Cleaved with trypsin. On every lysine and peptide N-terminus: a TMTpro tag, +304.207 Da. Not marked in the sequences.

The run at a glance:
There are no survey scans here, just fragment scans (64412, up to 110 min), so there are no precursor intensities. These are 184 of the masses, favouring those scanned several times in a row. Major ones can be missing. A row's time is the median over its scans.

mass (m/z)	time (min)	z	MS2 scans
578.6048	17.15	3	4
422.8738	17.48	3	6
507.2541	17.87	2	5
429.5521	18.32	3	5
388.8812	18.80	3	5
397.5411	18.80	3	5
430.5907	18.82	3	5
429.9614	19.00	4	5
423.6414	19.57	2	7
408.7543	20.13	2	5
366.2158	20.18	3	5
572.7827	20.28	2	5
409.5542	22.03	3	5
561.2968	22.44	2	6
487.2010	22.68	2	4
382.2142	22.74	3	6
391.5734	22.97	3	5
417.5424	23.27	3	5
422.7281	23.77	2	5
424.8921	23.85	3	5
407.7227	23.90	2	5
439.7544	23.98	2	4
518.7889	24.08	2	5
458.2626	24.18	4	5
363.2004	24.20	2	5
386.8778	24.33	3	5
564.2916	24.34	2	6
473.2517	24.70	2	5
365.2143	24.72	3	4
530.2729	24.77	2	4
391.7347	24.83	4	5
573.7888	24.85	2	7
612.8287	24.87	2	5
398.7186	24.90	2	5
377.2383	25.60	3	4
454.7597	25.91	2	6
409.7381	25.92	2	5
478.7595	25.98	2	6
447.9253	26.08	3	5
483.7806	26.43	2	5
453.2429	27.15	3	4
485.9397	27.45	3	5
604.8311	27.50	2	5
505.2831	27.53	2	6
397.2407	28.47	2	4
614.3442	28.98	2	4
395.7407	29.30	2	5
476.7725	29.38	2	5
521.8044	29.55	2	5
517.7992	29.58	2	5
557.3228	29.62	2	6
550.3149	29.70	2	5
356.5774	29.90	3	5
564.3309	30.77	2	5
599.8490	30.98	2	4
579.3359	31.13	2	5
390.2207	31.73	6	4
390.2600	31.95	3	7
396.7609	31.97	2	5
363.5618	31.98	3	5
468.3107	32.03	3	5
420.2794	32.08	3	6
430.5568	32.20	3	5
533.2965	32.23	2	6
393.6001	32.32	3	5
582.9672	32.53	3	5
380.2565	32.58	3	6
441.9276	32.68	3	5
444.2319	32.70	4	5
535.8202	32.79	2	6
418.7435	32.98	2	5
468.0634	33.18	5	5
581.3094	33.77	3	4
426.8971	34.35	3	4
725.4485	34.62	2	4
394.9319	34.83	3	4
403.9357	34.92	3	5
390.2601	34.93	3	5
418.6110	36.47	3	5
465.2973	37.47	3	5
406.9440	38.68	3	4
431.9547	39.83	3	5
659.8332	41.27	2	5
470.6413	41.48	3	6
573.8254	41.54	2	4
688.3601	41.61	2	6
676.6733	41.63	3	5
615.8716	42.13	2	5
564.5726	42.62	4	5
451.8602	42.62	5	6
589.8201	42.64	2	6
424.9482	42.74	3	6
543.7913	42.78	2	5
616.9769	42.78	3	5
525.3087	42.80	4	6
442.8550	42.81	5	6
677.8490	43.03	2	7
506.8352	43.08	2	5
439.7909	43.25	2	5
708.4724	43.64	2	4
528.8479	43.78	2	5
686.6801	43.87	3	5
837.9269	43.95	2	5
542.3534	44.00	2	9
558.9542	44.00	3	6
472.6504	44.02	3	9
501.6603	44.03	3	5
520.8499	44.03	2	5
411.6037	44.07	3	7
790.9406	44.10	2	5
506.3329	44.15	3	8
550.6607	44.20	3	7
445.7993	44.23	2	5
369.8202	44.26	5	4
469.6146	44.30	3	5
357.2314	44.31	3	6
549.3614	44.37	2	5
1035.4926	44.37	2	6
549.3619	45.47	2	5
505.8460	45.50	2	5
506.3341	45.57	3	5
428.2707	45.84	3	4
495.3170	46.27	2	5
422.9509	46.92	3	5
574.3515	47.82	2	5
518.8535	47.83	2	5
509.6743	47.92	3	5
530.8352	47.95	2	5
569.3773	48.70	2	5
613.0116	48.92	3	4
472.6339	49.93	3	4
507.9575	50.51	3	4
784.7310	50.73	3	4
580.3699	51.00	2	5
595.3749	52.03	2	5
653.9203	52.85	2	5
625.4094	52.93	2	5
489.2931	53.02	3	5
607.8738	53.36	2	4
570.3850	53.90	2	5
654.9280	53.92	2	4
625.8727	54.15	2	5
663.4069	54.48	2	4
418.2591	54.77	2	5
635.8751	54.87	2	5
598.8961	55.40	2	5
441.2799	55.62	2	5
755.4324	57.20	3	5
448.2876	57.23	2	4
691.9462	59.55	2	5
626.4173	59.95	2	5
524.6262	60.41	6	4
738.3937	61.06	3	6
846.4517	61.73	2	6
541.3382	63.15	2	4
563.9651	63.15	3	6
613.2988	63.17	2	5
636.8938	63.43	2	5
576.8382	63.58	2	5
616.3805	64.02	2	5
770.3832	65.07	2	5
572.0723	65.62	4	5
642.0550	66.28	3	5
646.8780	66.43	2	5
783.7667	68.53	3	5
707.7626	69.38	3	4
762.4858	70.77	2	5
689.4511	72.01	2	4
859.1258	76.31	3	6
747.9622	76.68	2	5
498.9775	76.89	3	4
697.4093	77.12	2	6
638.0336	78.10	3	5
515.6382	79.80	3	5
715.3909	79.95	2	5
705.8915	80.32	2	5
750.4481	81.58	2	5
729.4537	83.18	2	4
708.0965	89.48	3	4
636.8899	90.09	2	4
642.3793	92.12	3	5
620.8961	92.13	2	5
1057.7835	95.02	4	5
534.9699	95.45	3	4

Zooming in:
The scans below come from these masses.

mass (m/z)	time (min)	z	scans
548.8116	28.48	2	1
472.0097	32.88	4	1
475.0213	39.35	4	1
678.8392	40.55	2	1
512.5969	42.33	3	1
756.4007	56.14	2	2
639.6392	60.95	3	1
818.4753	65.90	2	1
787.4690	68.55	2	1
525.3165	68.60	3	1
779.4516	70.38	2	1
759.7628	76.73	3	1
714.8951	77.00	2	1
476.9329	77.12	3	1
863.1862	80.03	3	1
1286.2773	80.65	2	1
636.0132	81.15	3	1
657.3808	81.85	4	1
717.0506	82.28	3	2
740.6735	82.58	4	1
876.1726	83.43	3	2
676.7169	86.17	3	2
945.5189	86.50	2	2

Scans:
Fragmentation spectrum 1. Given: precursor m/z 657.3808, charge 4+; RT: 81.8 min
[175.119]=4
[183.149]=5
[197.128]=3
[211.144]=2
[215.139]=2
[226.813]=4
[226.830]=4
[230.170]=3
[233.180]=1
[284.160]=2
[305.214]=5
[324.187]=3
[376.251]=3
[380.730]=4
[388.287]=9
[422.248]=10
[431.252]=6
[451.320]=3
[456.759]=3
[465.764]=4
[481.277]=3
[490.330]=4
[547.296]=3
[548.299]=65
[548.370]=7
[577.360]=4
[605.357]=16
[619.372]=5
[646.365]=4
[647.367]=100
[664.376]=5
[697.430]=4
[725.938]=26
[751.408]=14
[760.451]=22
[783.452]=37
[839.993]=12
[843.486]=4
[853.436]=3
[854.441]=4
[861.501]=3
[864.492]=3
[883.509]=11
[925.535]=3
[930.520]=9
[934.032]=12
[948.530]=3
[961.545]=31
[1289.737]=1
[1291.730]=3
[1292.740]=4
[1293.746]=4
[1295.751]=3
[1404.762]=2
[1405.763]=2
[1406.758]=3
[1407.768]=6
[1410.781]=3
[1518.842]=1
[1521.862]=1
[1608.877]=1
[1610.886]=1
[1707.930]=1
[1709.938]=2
Putative peptide: AGDVITSLN(+0.98)GKPISSFAALR [99%]
Fragment assignments: {"175.119": "y1", "183.149": "PI-CO internal", "197.128": "IT-H2O internal", "211.144": "PI internal", "215.139": "IT internal", "305.214": "whole tag", "376.251": "b1", "481.277": "y9++", "490.330": "GK internal", "548.299": "b3", "605.357": "N(+0.98)GK internal", "619.372": "a4", "646.365": "y6-H2O", "647.367": "b4", "664.376": "y6", "697.430": "y10++", "725.938": "y11++", "751.408": "y7", "760.451": "b5", "783.452": "y12++", "839.993": "y13++", "843.486": "b6-H2O", "861.501": "b6", "864.492": "y8", "883.509": "y14++", "930.520": "b7-H2O", "934.032": "y15++", "948.530": "b7", "961.545": "y9"}

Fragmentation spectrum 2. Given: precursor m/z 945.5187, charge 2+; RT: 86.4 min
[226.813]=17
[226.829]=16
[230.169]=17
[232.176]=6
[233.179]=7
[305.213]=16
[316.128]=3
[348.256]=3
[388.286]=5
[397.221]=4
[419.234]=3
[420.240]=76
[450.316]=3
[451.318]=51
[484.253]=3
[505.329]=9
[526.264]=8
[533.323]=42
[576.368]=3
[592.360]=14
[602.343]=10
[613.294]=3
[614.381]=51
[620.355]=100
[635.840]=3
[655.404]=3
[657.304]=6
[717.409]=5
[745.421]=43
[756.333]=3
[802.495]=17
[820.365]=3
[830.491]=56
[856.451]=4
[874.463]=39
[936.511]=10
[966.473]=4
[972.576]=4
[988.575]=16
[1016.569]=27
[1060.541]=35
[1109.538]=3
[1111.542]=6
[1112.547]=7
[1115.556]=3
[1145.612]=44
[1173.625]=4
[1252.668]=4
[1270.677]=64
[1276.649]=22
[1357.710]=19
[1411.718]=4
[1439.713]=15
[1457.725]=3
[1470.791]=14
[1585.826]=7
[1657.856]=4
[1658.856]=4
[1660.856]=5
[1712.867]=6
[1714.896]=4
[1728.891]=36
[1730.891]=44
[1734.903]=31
Putative peptide: DLSPLWEMYK [99%]
Fragment assignments: {"305.213": "whole tag", "316.128": "WE internal", "397.221": "PLW internal", "420.240": "b1", "451.318": "y1", "484.253": "SPLW internal", "505.329": "a2", "526.264": "PLWE internal", "533.323": "b2", "592.360": "a3", "602.343": "b3-H2O", "614.381": "y2", "620.355": "b3", "635.840": "y7++", "657.304": "PLWEM internal", "717.409": "b4", "745.421": "y3", "802.495": "a5", "820.365": "PLWEMY internal", "830.491": "b5", "856.451": "y4-H2O", "874.463": "y4", "936.511": "precursor-H2O++", "988.575": "a6", "1016.569": "b6", "1060.541": "y5", "1145.612": "b7", "1173.625": "y6", "1252.668": "y7-H2O", "1270.677": "y7", "1276.649": "b8", "1357.710": "y8", "1411.718": "a9", "1439.713": "b9", "1470.791": "y9"}

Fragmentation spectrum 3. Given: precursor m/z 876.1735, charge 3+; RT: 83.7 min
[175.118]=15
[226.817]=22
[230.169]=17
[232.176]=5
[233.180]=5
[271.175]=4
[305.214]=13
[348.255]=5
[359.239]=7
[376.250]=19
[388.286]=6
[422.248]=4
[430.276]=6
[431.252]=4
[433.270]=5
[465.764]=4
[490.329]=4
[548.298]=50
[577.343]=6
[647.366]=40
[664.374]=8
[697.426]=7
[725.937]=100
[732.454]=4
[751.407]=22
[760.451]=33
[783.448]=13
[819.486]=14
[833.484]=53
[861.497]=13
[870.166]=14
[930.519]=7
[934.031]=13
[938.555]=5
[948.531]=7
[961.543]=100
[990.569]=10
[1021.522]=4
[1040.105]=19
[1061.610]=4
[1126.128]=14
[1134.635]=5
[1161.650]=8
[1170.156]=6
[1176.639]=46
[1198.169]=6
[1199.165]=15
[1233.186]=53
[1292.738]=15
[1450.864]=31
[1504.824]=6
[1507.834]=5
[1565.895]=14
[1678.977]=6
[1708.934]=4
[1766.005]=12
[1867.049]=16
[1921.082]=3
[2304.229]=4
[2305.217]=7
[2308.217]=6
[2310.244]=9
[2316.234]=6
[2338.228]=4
Same neutral mass as scan 1, at another charge, but 2 min later. Shared peaks include that scan's y1, y6, y7, y9, y10++, y11++, y12++ and y15++.
Putative peptide: AGDVITSLN(+0.98)GKPISSFAALR [99%]
Fragment assignments: {"175.118": "y1", "271.175": "y2-NH3", "305.214": "whole tag", "348.255": "a1", "359.239": "y3", "376.250": "b1", "430.276": "y4", "433.270": "b2", "490.329": "GK internal", "548.298": "b3", "577.343": "y5", "647.366": "b4", "664.374": "y6", "697.426": "y10++", "725.937": "y11++", "732.454": "a5", "751.407": "y7", "760.451": "b5", "783.448": "y12++", "833.484": "b11++", "861.497": "b6", "870.166": "precursor-H2O+++", "930.519": "b7-H2O", "934.031": "y15++", "938.555": "b13++", "948.531": "b7", "961.543": "y9", "990.569": "y16++", "1040.105": "y17++", "1061.610": "b8", "1126.128": "y19++", "1134.635": "b17++", "1161.650": "b18-NH3++", "1170.156": "b18++", "1176.639": "b9", "1450.864": "y11", "1565.895": "y12", "1678.977": "y13", "1766.005": "y14", "1867.049": "y15"}

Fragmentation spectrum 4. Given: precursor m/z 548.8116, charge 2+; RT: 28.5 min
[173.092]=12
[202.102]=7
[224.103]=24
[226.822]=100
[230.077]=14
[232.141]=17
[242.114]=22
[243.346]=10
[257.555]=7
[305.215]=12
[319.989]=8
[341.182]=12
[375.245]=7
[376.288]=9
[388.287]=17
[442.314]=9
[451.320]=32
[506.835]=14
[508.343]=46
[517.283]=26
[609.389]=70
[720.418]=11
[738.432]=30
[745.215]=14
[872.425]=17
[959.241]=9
Putative peptide: not identified

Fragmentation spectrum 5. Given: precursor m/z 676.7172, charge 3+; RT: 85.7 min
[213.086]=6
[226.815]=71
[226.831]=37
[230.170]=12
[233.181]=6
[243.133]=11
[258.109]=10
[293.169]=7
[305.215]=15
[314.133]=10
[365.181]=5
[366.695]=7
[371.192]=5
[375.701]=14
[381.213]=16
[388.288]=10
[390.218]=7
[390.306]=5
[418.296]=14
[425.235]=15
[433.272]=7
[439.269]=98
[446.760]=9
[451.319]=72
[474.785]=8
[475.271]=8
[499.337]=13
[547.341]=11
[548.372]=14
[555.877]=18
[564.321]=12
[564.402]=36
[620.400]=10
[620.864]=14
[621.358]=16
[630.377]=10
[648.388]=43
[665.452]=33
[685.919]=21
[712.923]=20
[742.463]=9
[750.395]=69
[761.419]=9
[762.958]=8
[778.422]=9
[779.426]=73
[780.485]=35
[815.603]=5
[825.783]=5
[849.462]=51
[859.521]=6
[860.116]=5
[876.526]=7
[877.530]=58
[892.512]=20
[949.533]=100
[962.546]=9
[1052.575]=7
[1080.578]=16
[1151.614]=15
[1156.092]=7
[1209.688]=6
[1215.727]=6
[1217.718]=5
Putative peptide: IETMLGMAPN(+0.98)TLK [99%]
Fragment assignments: {"213.086": "PN(+0.98) internal", "305.215": "whole tag", "314.133": "PN(+0.98)T internal", "390.306": "a1", "418.296": "b1", "439.269": "y5++", "451.319": "y1", "474.785": "y6++", "547.341": "b2", "564.402": "y2", "620.400": "a3", "630.377": "b3-H2O", "648.388": "b3", "665.452": "y3", "761.419": "b4-H2O", "779.426": "b4", "780.485": "y4", "859.521": "y5-H2O", "877.530": "y5", "892.512": "b5", "949.533": "b6", "1052.575": "a7", "1080.578": "b7", "1151.614": "b8"}

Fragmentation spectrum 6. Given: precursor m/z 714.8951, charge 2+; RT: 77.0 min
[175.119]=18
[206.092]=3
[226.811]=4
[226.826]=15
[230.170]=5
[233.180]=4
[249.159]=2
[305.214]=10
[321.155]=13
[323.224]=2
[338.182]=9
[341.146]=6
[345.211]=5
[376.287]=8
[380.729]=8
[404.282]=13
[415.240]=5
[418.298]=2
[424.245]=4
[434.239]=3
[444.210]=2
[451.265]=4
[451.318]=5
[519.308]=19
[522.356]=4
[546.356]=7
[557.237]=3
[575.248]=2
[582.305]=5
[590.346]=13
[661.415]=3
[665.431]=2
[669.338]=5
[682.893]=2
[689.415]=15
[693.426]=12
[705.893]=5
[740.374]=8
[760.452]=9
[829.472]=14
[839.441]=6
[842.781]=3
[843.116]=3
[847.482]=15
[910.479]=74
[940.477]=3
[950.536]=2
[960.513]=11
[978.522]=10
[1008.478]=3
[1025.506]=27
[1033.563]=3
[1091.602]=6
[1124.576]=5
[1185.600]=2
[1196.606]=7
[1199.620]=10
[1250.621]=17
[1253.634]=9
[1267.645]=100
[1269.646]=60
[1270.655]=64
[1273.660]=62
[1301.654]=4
Putative peptide: VDAVASMIYR [99%]
Fragment assignments: {"175.119": "y1", "305.214": "whole tag", "321.155": "y2-NH3", "338.182": "y2", "376.287": "a1", "404.282": "b1", "434.239": "y3-NH3", "451.265": "y3", "519.308": "b2", "582.305": "y4", "590.346": "b3", "661.415": "a4", "669.338": "y5", "689.415": "b4", "705.893": "precursor-H2O++", "740.374": "y6", "760.452": "b5", "829.472": "b6-H2O", "839.441": "y7", "847.482": "b6", "910.479": "y8", "960.513": "b7-H2O", "978.522": "b7", "1008.478": "y9-NH3", "1025.506": "y9", "1091.602": "b8"}

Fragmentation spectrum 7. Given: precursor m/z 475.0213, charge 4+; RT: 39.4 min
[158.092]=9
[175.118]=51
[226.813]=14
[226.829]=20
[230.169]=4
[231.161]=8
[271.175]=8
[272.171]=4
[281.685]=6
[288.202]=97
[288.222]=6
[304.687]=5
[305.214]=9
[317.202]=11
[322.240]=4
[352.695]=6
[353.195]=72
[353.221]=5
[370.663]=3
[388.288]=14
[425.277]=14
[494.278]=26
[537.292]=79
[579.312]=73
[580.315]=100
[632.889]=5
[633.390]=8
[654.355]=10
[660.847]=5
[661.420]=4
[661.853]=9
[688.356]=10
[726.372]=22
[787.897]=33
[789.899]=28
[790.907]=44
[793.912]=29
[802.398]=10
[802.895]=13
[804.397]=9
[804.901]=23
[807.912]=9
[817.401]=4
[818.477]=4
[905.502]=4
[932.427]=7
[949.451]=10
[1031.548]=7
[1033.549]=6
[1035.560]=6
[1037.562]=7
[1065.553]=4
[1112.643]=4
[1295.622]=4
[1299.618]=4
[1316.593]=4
Putative peptide: REDEDVKEIR [99%]
Fragment assignments: {"158.092": "y1-NH3", "175.118": "y1", "231.161": "b1++", "271.175": "y2-NH3", "288.202": "y2", "305.214": "whole tag", "353.195": "b3++", "425.277": "y4++", "494.278": "b7+++", "537.292": "b8+++", "654.355": "y8++", "661.420": "VKE internal", "688.356": "b3-NH3", "817.401": "b4-NH3", "932.427": "b5-NH3", "949.451": "b5"}

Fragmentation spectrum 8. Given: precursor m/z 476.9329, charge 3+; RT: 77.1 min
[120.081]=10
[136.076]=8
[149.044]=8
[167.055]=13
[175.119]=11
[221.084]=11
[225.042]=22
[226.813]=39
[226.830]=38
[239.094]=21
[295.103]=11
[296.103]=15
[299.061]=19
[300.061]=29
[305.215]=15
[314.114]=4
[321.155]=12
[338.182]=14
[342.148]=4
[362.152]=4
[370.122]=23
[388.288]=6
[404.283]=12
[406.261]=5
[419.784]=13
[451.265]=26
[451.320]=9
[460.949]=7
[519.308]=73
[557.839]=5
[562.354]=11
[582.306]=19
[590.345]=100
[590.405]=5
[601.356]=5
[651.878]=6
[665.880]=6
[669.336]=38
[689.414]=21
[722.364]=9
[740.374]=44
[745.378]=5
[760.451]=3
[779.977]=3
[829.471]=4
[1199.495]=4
The same neutral mass as scan 6, in a different charge state and at about the same time. The peaks in common include that scan's b4, b5, y1, y2, y3, y4, y5 and y6.
Putative peptide: VDAVASMIYR [99%]
Fragment assignments: {"136.076": "imm Y", "175.119": "y1", "305.215": "whole tag", "321.155": "y2-NH3", "338.182": "y2", "404.283": "b1", "451.265": "y3", "519.308": "b2", "562.354": "a3", "582.306": "y4", "590.345": "b3", "669.336": "y5", "689.414": "b4", "722.364": "y6-H2O", "740.374": "y6", "760.451": "b5", "829.471": "b6-H2O"}

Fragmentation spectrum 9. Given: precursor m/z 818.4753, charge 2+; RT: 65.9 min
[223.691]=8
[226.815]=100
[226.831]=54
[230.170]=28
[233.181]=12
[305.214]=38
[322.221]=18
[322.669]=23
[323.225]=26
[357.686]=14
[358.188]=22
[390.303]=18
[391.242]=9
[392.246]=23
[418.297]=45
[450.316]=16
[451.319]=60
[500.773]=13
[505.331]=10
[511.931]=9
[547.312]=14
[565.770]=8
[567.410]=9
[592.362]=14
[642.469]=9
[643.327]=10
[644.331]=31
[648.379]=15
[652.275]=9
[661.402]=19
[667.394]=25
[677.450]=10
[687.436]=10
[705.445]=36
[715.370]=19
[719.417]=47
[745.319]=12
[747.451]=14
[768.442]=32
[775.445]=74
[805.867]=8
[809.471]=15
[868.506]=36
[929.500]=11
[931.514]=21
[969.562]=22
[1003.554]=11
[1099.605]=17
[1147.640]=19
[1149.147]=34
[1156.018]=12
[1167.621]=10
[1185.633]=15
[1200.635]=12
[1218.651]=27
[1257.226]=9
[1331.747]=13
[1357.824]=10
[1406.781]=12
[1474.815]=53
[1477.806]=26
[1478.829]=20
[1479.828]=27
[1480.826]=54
Putative peptide: LSSLYTSEK [85%]; LSSIYTSEK [15%]
Fragment assignments for the leading candidate: {"305.214": "whole tag", "390.303": "a1", "418.297": "b1", "451.319": "y1", "505.331": "b2", "592.362": "b3", "667.394": "y3", "677.450": "a4", "687.436": "b4-H2O", "705.445": "b4", "768.442": "y4", "809.471": "precursor-H2O++", "868.506": "b5", "931.514": "y5", "969.562": "b6", "1167.621": "b8-H2O", "1185.633": "b8", "1200.635": "y8-H2O", "1218.651": "y8"}

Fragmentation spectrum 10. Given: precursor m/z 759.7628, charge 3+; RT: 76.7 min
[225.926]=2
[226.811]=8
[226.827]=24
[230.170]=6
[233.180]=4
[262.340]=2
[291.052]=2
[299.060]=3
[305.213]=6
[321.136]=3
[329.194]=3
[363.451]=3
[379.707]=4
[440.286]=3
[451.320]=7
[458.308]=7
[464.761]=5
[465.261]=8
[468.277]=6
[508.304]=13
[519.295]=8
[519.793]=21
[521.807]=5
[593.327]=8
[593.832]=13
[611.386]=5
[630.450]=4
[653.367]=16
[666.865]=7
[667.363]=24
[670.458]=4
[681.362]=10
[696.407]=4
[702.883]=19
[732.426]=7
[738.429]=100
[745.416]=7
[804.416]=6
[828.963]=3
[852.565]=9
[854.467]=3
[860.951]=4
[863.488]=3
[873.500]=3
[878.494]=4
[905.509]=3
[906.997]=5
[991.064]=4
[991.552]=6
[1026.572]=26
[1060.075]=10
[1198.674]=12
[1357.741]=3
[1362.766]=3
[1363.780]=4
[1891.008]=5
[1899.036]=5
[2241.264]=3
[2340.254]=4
Putative peptide: YKDSGSDM(+15.99)VLVGLLR [90%]
Fragment assignments: {"305.213": "whole tag", "440.286": "a1", "458.308": "y4", "468.277": "b1", "508.304": "b3++", "670.458": "y6", "681.362": "b7++", "738.429": "precursor-CH4SO+++", "804.416": "b9++", "852.565": "y8-CH4SO", "860.951": "b10++", "905.509": "y14++", "1198.674": "y12-CH4SO"}

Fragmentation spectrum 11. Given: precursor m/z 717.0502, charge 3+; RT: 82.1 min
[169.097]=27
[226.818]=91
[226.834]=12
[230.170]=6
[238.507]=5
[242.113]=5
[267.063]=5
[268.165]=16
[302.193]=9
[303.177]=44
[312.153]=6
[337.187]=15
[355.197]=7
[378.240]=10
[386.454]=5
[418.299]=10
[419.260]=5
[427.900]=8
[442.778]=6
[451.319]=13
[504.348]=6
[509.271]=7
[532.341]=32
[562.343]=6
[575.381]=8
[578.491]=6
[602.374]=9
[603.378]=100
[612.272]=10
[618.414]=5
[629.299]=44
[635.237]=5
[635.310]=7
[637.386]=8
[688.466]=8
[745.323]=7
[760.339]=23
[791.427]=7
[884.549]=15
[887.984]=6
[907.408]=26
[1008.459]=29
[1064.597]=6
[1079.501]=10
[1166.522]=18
Putative peptide: NLAIPAVSATFMPNN(+0.98)QR [95%]
Fragment assignments: {"169.097": "PA internal", "268.165": "PAV internal", "303.177": "y2", "355.197": "PAVS internal", "419.260": "b1", "504.348": "a2", "532.341": "b2", "575.381": "a3", "603.378": "b3", "612.272": "y5-NH3", "629.299": "y5", "760.339": "y6", "884.549": "b6", "907.408": "y7", "1008.459": "y8", "1079.501": "y9", "1166.522": "y10"}

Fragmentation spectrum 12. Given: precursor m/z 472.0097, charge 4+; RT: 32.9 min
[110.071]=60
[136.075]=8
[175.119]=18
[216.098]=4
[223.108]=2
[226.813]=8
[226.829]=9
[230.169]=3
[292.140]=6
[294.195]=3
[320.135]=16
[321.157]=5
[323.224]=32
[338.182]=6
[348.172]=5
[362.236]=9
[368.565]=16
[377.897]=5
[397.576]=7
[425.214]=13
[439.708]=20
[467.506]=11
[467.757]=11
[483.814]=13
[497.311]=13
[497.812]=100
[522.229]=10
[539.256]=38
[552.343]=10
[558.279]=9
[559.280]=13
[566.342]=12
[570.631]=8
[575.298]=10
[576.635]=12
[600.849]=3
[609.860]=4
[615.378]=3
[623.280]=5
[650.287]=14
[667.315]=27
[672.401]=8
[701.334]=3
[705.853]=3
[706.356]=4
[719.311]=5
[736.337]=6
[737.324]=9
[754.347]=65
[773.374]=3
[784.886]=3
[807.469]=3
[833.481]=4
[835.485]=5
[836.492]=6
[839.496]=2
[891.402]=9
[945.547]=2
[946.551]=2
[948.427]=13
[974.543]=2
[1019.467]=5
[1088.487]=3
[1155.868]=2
Putative peptide: no reliable match

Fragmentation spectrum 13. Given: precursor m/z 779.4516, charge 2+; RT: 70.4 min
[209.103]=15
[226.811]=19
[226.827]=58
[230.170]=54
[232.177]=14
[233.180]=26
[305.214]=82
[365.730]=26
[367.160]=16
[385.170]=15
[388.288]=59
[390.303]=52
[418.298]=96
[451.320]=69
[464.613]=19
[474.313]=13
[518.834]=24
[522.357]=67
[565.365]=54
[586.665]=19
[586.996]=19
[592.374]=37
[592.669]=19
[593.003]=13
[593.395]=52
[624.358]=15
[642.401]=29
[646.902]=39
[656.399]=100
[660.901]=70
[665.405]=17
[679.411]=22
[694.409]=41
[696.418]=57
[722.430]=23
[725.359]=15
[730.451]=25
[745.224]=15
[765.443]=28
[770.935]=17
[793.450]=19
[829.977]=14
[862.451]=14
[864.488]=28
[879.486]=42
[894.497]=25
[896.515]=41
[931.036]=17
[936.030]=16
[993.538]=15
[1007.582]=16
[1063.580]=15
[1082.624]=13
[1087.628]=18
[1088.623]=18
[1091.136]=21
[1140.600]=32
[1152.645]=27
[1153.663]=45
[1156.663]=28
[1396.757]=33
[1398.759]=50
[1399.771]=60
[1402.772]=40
Putative peptide: IFEANKPM [99%]
Fragment assignments: {"305.214": "whole tag", "390.303": "a1", "418.298": "b1", "565.365": "b2", "656.399": "b6++", "679.411": "y3", "694.409": "b3", "696.418": "b7-NH3++", "765.443": "b4", "770.935": "precursor-NH3++", "793.450": "y4", "862.451": "b5-NH3", "864.488": "y5", "879.486": "b5", "993.538": "y6", "1140.600": "y7"}

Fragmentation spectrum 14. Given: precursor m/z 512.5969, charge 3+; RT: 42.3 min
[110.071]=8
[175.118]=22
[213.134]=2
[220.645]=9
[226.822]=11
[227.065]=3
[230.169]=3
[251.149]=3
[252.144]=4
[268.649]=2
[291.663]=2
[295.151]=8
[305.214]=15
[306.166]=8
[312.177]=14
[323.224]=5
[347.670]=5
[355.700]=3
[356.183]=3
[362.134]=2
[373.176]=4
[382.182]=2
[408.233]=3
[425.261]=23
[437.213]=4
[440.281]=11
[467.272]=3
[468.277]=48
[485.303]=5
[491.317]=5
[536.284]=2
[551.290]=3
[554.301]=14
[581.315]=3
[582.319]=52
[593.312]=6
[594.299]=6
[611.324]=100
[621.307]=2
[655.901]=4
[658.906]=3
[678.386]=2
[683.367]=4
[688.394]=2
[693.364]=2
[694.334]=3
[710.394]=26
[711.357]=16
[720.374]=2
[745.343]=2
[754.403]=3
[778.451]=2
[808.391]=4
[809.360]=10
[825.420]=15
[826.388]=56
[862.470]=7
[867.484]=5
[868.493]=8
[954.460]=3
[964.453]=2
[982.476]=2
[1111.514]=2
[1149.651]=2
Putative peptide: YNEDVGELHR [99%]
Fragment assignments: {"110.071": "imm H", "175.118": "y1", "213.134": "y3++", "251.149": "LH internal", "268.649": "y4-H2O++", "295.151": "y2-NH3", "305.214": "whole tag", "306.166": "y5++", "312.177": "y2", "355.700": "y6++", "408.233": "y3-NH3", "425.261": "y3", "437.213": "GELH internal", "440.281": "a1", "468.277": "b1", "554.301": "y4", "582.319": "b2", "593.312": "y5-H2O", "594.299": "y5-NH3", "611.324": "y5", "683.367": "a3", "694.334": "b3-NH3", "710.394": "y6", "711.357": "b3", "809.360": "b4-NH3", "825.420": "y7", "826.388": "b4", "954.460": "y8", "982.476": "b6", "1111.514": "b7"}

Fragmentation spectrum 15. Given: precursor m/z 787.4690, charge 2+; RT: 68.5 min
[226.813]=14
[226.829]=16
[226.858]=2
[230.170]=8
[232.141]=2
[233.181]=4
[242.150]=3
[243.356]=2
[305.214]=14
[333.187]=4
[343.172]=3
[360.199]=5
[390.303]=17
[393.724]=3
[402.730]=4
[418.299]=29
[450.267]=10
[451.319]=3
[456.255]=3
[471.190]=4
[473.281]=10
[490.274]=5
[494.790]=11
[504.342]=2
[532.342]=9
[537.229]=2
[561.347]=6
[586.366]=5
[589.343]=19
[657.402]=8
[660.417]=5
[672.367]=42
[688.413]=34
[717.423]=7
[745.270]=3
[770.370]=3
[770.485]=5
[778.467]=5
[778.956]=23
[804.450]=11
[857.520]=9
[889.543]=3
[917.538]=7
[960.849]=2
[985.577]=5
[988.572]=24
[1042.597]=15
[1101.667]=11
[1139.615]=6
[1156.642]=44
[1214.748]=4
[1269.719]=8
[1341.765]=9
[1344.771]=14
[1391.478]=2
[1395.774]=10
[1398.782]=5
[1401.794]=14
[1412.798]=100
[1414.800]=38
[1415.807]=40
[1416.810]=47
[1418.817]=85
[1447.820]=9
Putative peptide: INGQSIAILQGR [99%]
Fragment assignments: {"232.141": "y2", "305.214": "whole tag", "343.172": "y3-NH3", "360.199": "y3", "390.303": "a1", "418.299": "b1", "456.255": "y4-NH3", "473.281": "y4", "504.342": "a2", "532.342": "b2", "586.366": "y5", "657.402": "y6", "717.423": "b4", "770.485": "y7", "778.467": "precursor-H2O++", "778.956": "precursor-NH3++", "804.450": "b5", "857.520": "y8", "889.543": "a6", "917.538": "b6", "985.577": "y9", "988.572": "b7", "1042.597": "y10", "1101.667": "b8", "1139.615": "y11-NH3", "1156.642": "y11", "1214.748": "b9"}

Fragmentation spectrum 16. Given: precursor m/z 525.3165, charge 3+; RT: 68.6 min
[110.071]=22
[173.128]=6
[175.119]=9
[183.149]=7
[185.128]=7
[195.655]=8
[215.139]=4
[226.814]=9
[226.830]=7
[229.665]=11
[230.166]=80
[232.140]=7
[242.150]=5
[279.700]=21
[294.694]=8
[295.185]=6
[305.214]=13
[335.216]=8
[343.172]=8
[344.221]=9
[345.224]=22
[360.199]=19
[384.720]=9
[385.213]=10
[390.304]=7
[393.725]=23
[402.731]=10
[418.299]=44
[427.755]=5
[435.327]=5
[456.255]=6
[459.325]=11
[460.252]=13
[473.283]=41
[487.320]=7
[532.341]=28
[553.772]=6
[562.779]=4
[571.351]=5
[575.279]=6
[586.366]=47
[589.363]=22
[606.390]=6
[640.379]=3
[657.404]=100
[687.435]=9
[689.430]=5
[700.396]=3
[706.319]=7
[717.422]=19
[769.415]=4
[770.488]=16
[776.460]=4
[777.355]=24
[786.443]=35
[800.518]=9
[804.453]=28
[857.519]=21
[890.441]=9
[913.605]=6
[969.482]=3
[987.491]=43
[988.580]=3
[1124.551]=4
The same neutral mass as scan 15, at another charge and at about the same time. Recurring here: scan 15's b7, y2, y3, y4, y5, y6, y7 and y8.
Putative peptide: INGQSIAILQGR [99%]
Fragment assignments: {"175.119": "y1", "185.128": "IA internal", "232.140": "y2", "242.150": "LQ internal", "305.214": "whole tag", "343.172": "y3-NH3", "360.199": "y3", "390.304": "a1", "418.299": "b1", "456.255": "y4-NH3", "473.283": "y4", "532.341": "b2", "571.351": "b3-H2O", "586.366": "y5", "589.363": "b3", "640.379": "y6-NH3", "657.404": "y6", "689.430": "a4", "700.396": "b4-NH3", "717.422": "b4", "770.488": "y7", "776.460": "a5", "786.443": "b5-H2O", "804.453": "b5", "857.519": "y8", "988.580": "b7"}

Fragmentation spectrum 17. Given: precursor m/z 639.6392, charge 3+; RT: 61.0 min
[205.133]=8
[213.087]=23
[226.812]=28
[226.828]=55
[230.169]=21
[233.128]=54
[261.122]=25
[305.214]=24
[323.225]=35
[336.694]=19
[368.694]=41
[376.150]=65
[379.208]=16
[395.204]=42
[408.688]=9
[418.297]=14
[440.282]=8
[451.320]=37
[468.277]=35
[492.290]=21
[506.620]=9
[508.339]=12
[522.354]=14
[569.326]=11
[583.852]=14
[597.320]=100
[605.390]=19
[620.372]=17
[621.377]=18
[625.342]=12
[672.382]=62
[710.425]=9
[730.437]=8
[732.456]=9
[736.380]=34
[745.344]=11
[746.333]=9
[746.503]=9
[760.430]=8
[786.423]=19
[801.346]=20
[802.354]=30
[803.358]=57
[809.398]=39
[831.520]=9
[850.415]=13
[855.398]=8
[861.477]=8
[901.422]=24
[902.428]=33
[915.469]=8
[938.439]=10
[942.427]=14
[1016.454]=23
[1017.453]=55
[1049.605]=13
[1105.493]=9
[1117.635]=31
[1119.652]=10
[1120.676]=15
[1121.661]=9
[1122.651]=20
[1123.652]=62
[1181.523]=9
Putative peptide: YEPDEENPM(+15.99)LGFR [99%]
Fragment assignments: {"305.214": "whole tag", "336.694": "y6-CH4SO++", "368.694": "y6++", "379.208": "y3", "440.282": "a1", "468.277": "b1", "492.290": "y4", "569.326": "a2", "597.320": "b2", "672.382": "y6-CH4SO", "736.380": "y6", "786.423": "y7-CH4SO", "809.398": "b4", "850.415": "y7", "915.469": "y8-CH4SO", "938.439": "b5", "1181.523": "b7"}

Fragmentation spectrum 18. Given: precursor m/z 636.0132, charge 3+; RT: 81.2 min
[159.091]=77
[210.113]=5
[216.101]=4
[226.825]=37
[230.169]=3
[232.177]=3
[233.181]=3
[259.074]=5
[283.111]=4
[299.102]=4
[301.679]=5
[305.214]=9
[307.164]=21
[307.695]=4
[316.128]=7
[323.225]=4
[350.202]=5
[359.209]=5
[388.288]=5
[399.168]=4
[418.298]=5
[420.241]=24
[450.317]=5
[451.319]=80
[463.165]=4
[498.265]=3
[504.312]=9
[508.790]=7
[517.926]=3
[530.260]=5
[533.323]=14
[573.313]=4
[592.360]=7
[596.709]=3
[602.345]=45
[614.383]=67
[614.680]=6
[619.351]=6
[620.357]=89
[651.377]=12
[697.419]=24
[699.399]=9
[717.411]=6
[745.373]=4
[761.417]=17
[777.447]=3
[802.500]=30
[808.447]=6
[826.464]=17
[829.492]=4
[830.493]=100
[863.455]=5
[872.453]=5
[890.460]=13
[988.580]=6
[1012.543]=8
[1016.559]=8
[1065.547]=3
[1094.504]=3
Against scan 2, this peptide measures about 15.99 Da heavier. Shared peaks include that scan's b1, b2, b3, b4, b5, y1 and y2. Moved by the same mass: that scan's y3 to 761.417, y4 to 890.460.
Putative peptide: DLSPLWEM(+15.99)YK [99%]
Fragment assignments: {"159.091": "imm W", "305.214": "whole tag", "307.695": "y2++", "316.128": "WE internal", "420.241": "b1", "451.319": "y1", "463.165": "WEM(+15.99) internal", "530.260": "y5-NH3++", "533.323": "b2", "592.360": "a3", "602.345": "b3-H2O", "614.383": "y2", "614.680": "precursor-CH4SO+++", "620.357": "b3", "697.419": "y3-CH4SO", "699.399": "b4-H2O", "717.411": "b4", "761.417": "y3", "802.500": "a5", "826.464": "y4-CH4SO", "830.493": "b5", "872.453": "y4-H2O", "890.460": "y4", "1012.543": "y5-CH4SO"}

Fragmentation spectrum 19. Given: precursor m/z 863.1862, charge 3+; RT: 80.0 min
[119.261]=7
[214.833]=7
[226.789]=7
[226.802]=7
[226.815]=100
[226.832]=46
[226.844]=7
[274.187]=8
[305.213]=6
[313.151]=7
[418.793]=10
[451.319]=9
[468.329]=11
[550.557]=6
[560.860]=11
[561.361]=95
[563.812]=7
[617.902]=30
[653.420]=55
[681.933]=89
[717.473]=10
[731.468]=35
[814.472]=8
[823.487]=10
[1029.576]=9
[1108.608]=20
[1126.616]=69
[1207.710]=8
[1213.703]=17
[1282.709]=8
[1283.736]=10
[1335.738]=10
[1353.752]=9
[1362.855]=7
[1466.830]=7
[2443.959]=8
Putative peptide: KVVADIAGVP(+15.99)AQINIAEVR [65%]
Fragment assignments: {"274.187": "y2", "305.213": "whole tag", "313.151": "P(+15.99)AQ internal", "418.793": "b2++", "468.329": "b3++", "561.361": "b5++", "563.812": "y10++", "617.902": "b6++", "653.420": "b7++", "681.933": "b8++", "731.468": "b9++", "814.472": "y7", "1108.608": "y10-H2O", "1126.616": "y10", "1282.709": "y12", "1335.738": "y13-H2O", "1353.752": "y13", "1362.855": "b8", "1466.830": "y14"}

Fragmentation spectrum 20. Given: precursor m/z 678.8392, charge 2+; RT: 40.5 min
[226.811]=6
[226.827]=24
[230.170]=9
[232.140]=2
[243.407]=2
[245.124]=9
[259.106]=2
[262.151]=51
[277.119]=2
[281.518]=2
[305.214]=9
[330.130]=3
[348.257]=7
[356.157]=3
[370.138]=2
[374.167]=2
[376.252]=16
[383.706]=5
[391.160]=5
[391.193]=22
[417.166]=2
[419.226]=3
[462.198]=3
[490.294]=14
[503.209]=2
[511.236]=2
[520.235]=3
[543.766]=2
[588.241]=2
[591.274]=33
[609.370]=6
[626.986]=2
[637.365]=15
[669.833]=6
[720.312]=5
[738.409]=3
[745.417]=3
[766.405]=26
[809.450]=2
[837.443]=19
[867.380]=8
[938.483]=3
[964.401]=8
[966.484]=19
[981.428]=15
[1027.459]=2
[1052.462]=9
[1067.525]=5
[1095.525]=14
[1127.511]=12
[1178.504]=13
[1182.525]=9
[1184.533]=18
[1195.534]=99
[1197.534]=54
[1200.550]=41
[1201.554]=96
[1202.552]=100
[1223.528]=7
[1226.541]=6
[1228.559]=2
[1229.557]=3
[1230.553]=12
Putative peptide: ANFEAEESR [99%]
Fragment assignments: {"245.124": "y2-NH3", "262.151": "y2", "305.214": "whole tag", "330.130": "EAE internal", "348.257": "a1", "374.167": "y3-NH3", "376.252": "b1", "391.160": "NFE internal", "391.193": "y3", "462.198": "NFEA internal", "490.294": "b2", "503.209": "y4-NH3", "520.235": "y4", "591.274": "y5", "609.370": "a3", "637.365": "b3", "669.833": "precursor-H2O++", "720.312": "y6", "738.409": "a4", "766.405": "b4", "809.450": "a5", "837.443": "b5", "867.380": "y7", "938.483": "a6", "964.401": "y8-NH3", "966.484": "b6", "981.428": "y8", "1067.525": "a7", "1095.525": "b7"}

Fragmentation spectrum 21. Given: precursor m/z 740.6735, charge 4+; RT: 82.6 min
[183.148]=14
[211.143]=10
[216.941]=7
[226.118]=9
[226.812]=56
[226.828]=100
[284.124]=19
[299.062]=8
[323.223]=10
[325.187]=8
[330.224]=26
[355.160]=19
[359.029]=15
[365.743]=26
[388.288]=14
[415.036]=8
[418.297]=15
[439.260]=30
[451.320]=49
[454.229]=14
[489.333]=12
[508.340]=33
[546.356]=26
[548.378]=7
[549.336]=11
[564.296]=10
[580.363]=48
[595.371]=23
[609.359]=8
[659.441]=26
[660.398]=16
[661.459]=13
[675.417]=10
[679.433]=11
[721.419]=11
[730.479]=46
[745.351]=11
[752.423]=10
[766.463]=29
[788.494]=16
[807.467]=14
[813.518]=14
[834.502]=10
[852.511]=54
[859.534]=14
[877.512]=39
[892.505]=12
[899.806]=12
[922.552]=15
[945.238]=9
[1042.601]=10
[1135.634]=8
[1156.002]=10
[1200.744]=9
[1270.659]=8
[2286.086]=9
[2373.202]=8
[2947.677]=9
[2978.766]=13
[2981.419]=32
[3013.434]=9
Putative peptide: LQLAM(+15.99)PLLPQEVQQQGVSVEK [99%]
Fragment assignments: {"355.160": "PQE internal", "418.297": "b1", "451.320": "y1", "454.229": "PQEV internal", "546.356": "b2", "549.336": "PLLPQ internal", "580.363": "y2", "659.441": "b3", "679.433": "y3", "730.479": "b4", "766.463": "y4", "813.518": "b5-CH4SO", "877.512": "b5", "922.552": "y6", "1200.744": "b8"}

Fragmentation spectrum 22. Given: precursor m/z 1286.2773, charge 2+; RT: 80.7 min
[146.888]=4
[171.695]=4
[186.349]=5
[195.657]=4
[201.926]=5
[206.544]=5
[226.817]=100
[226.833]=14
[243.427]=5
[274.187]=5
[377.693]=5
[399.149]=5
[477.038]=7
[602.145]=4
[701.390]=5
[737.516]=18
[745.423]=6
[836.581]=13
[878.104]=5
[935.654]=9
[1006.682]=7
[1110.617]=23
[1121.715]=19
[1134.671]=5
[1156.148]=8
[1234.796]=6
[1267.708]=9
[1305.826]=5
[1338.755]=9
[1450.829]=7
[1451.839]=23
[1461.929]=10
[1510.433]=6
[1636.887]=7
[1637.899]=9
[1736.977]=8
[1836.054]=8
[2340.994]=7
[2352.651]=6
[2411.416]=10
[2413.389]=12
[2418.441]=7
Putative peptide: KVVADIAGVPAQINIAEVR [99%]
Fragment assignments: {"274.187": "y2", "701.390": "y6", "737.516": "b1", "836.581": "b2", "935.654": "b3", "1006.682": "b4", "1110.617": "y10", "1121.715": "b5", "1234.796": "b6", "1305.826": "b7", "1450.829": "y14", "1461.929": "b9", "1636.887": "y16", "1637.899": "y16 iso1"}

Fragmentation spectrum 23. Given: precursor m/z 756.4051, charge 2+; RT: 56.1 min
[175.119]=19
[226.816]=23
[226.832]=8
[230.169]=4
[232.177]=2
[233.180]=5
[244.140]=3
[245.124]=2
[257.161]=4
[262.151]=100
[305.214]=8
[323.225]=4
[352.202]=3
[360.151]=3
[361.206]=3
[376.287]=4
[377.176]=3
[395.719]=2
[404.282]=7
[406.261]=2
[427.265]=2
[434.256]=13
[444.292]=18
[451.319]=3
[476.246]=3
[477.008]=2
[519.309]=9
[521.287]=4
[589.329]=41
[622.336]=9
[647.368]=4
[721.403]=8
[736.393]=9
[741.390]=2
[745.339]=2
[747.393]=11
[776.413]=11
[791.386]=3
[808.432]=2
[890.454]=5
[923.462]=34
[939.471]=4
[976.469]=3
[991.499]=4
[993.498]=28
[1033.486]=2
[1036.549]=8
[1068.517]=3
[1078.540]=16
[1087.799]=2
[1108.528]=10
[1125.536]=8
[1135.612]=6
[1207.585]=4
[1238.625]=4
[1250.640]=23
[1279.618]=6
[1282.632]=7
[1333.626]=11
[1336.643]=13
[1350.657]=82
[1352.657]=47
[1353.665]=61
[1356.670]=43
Putative peptide: VDQEYEGIVR [99%]
Fragment assignments: {"175.119": "y1", "257.161": "y2-NH3", "305.214": "whole tag", "376.287": "a1", "404.282": "b1", "427.265": "y4-NH3", "444.292": "y4", "519.309": "b2", "647.368": "b3", "736.393": "y6", "747.393": "precursor-H2O++", "776.413": "b4", "939.471": "b5", "976.469": "y8-NH3", "993.498": "y8", "1068.517": "b6", "1108.528": "y9", "1125.536": "b7", "1238.625": "b8"}
Likely interfering peptide: ESTVSDIVDSR, 2+, precursor 756.40. Ions: y2 262.151, y3 377.176, y4 476.246, b2 521.287, y5 589.329, b3 622.336, b4 721.403, y7 791.386, b5 808.432, y8 890.454, b6 923.462, y9 991.499, b7 1036.549, y10 1078.540, b8 1135.612, b9 1250.640

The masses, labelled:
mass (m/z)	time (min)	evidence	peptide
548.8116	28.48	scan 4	not assigned
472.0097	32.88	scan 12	not assigned
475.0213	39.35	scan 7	REDEDVKEIR
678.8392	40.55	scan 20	ANFEAEESR
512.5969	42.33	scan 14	YNEDVGELHR
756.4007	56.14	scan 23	VDQEYEGIVR
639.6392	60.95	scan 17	YEPDEENPM(+15.99)LGFR
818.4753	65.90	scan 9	LSSLYTSEK
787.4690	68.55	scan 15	INGQSIAILQGR
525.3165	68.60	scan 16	INGQSIAILQGR
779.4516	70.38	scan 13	IFEANKPM
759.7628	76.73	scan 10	YKDSGSDM(+15.99)VLVGLLR
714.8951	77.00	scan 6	VDAVASMIYR
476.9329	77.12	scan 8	VDAVASMIYR
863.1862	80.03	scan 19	KVVADIAGVP(+15.99)AQINIAEVR (uncertain)
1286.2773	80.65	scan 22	KVVADIAGVPAQINIAEVR
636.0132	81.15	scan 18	DLSPLWEM(+15.99)YK
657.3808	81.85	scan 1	AGDVITSLN(+0.98)GKPISSFAALR
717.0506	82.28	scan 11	NLAIPAVSATFMPNN(+0.98)QR
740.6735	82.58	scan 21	LQLAM(+15.99)PLLPQEVQQQGVSVEK
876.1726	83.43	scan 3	AGDVITSLN(+0.98)GKPISSFAALR
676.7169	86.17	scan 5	IETMLGMAPN(+0.98)TLK
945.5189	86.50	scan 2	DLSPLWEMYK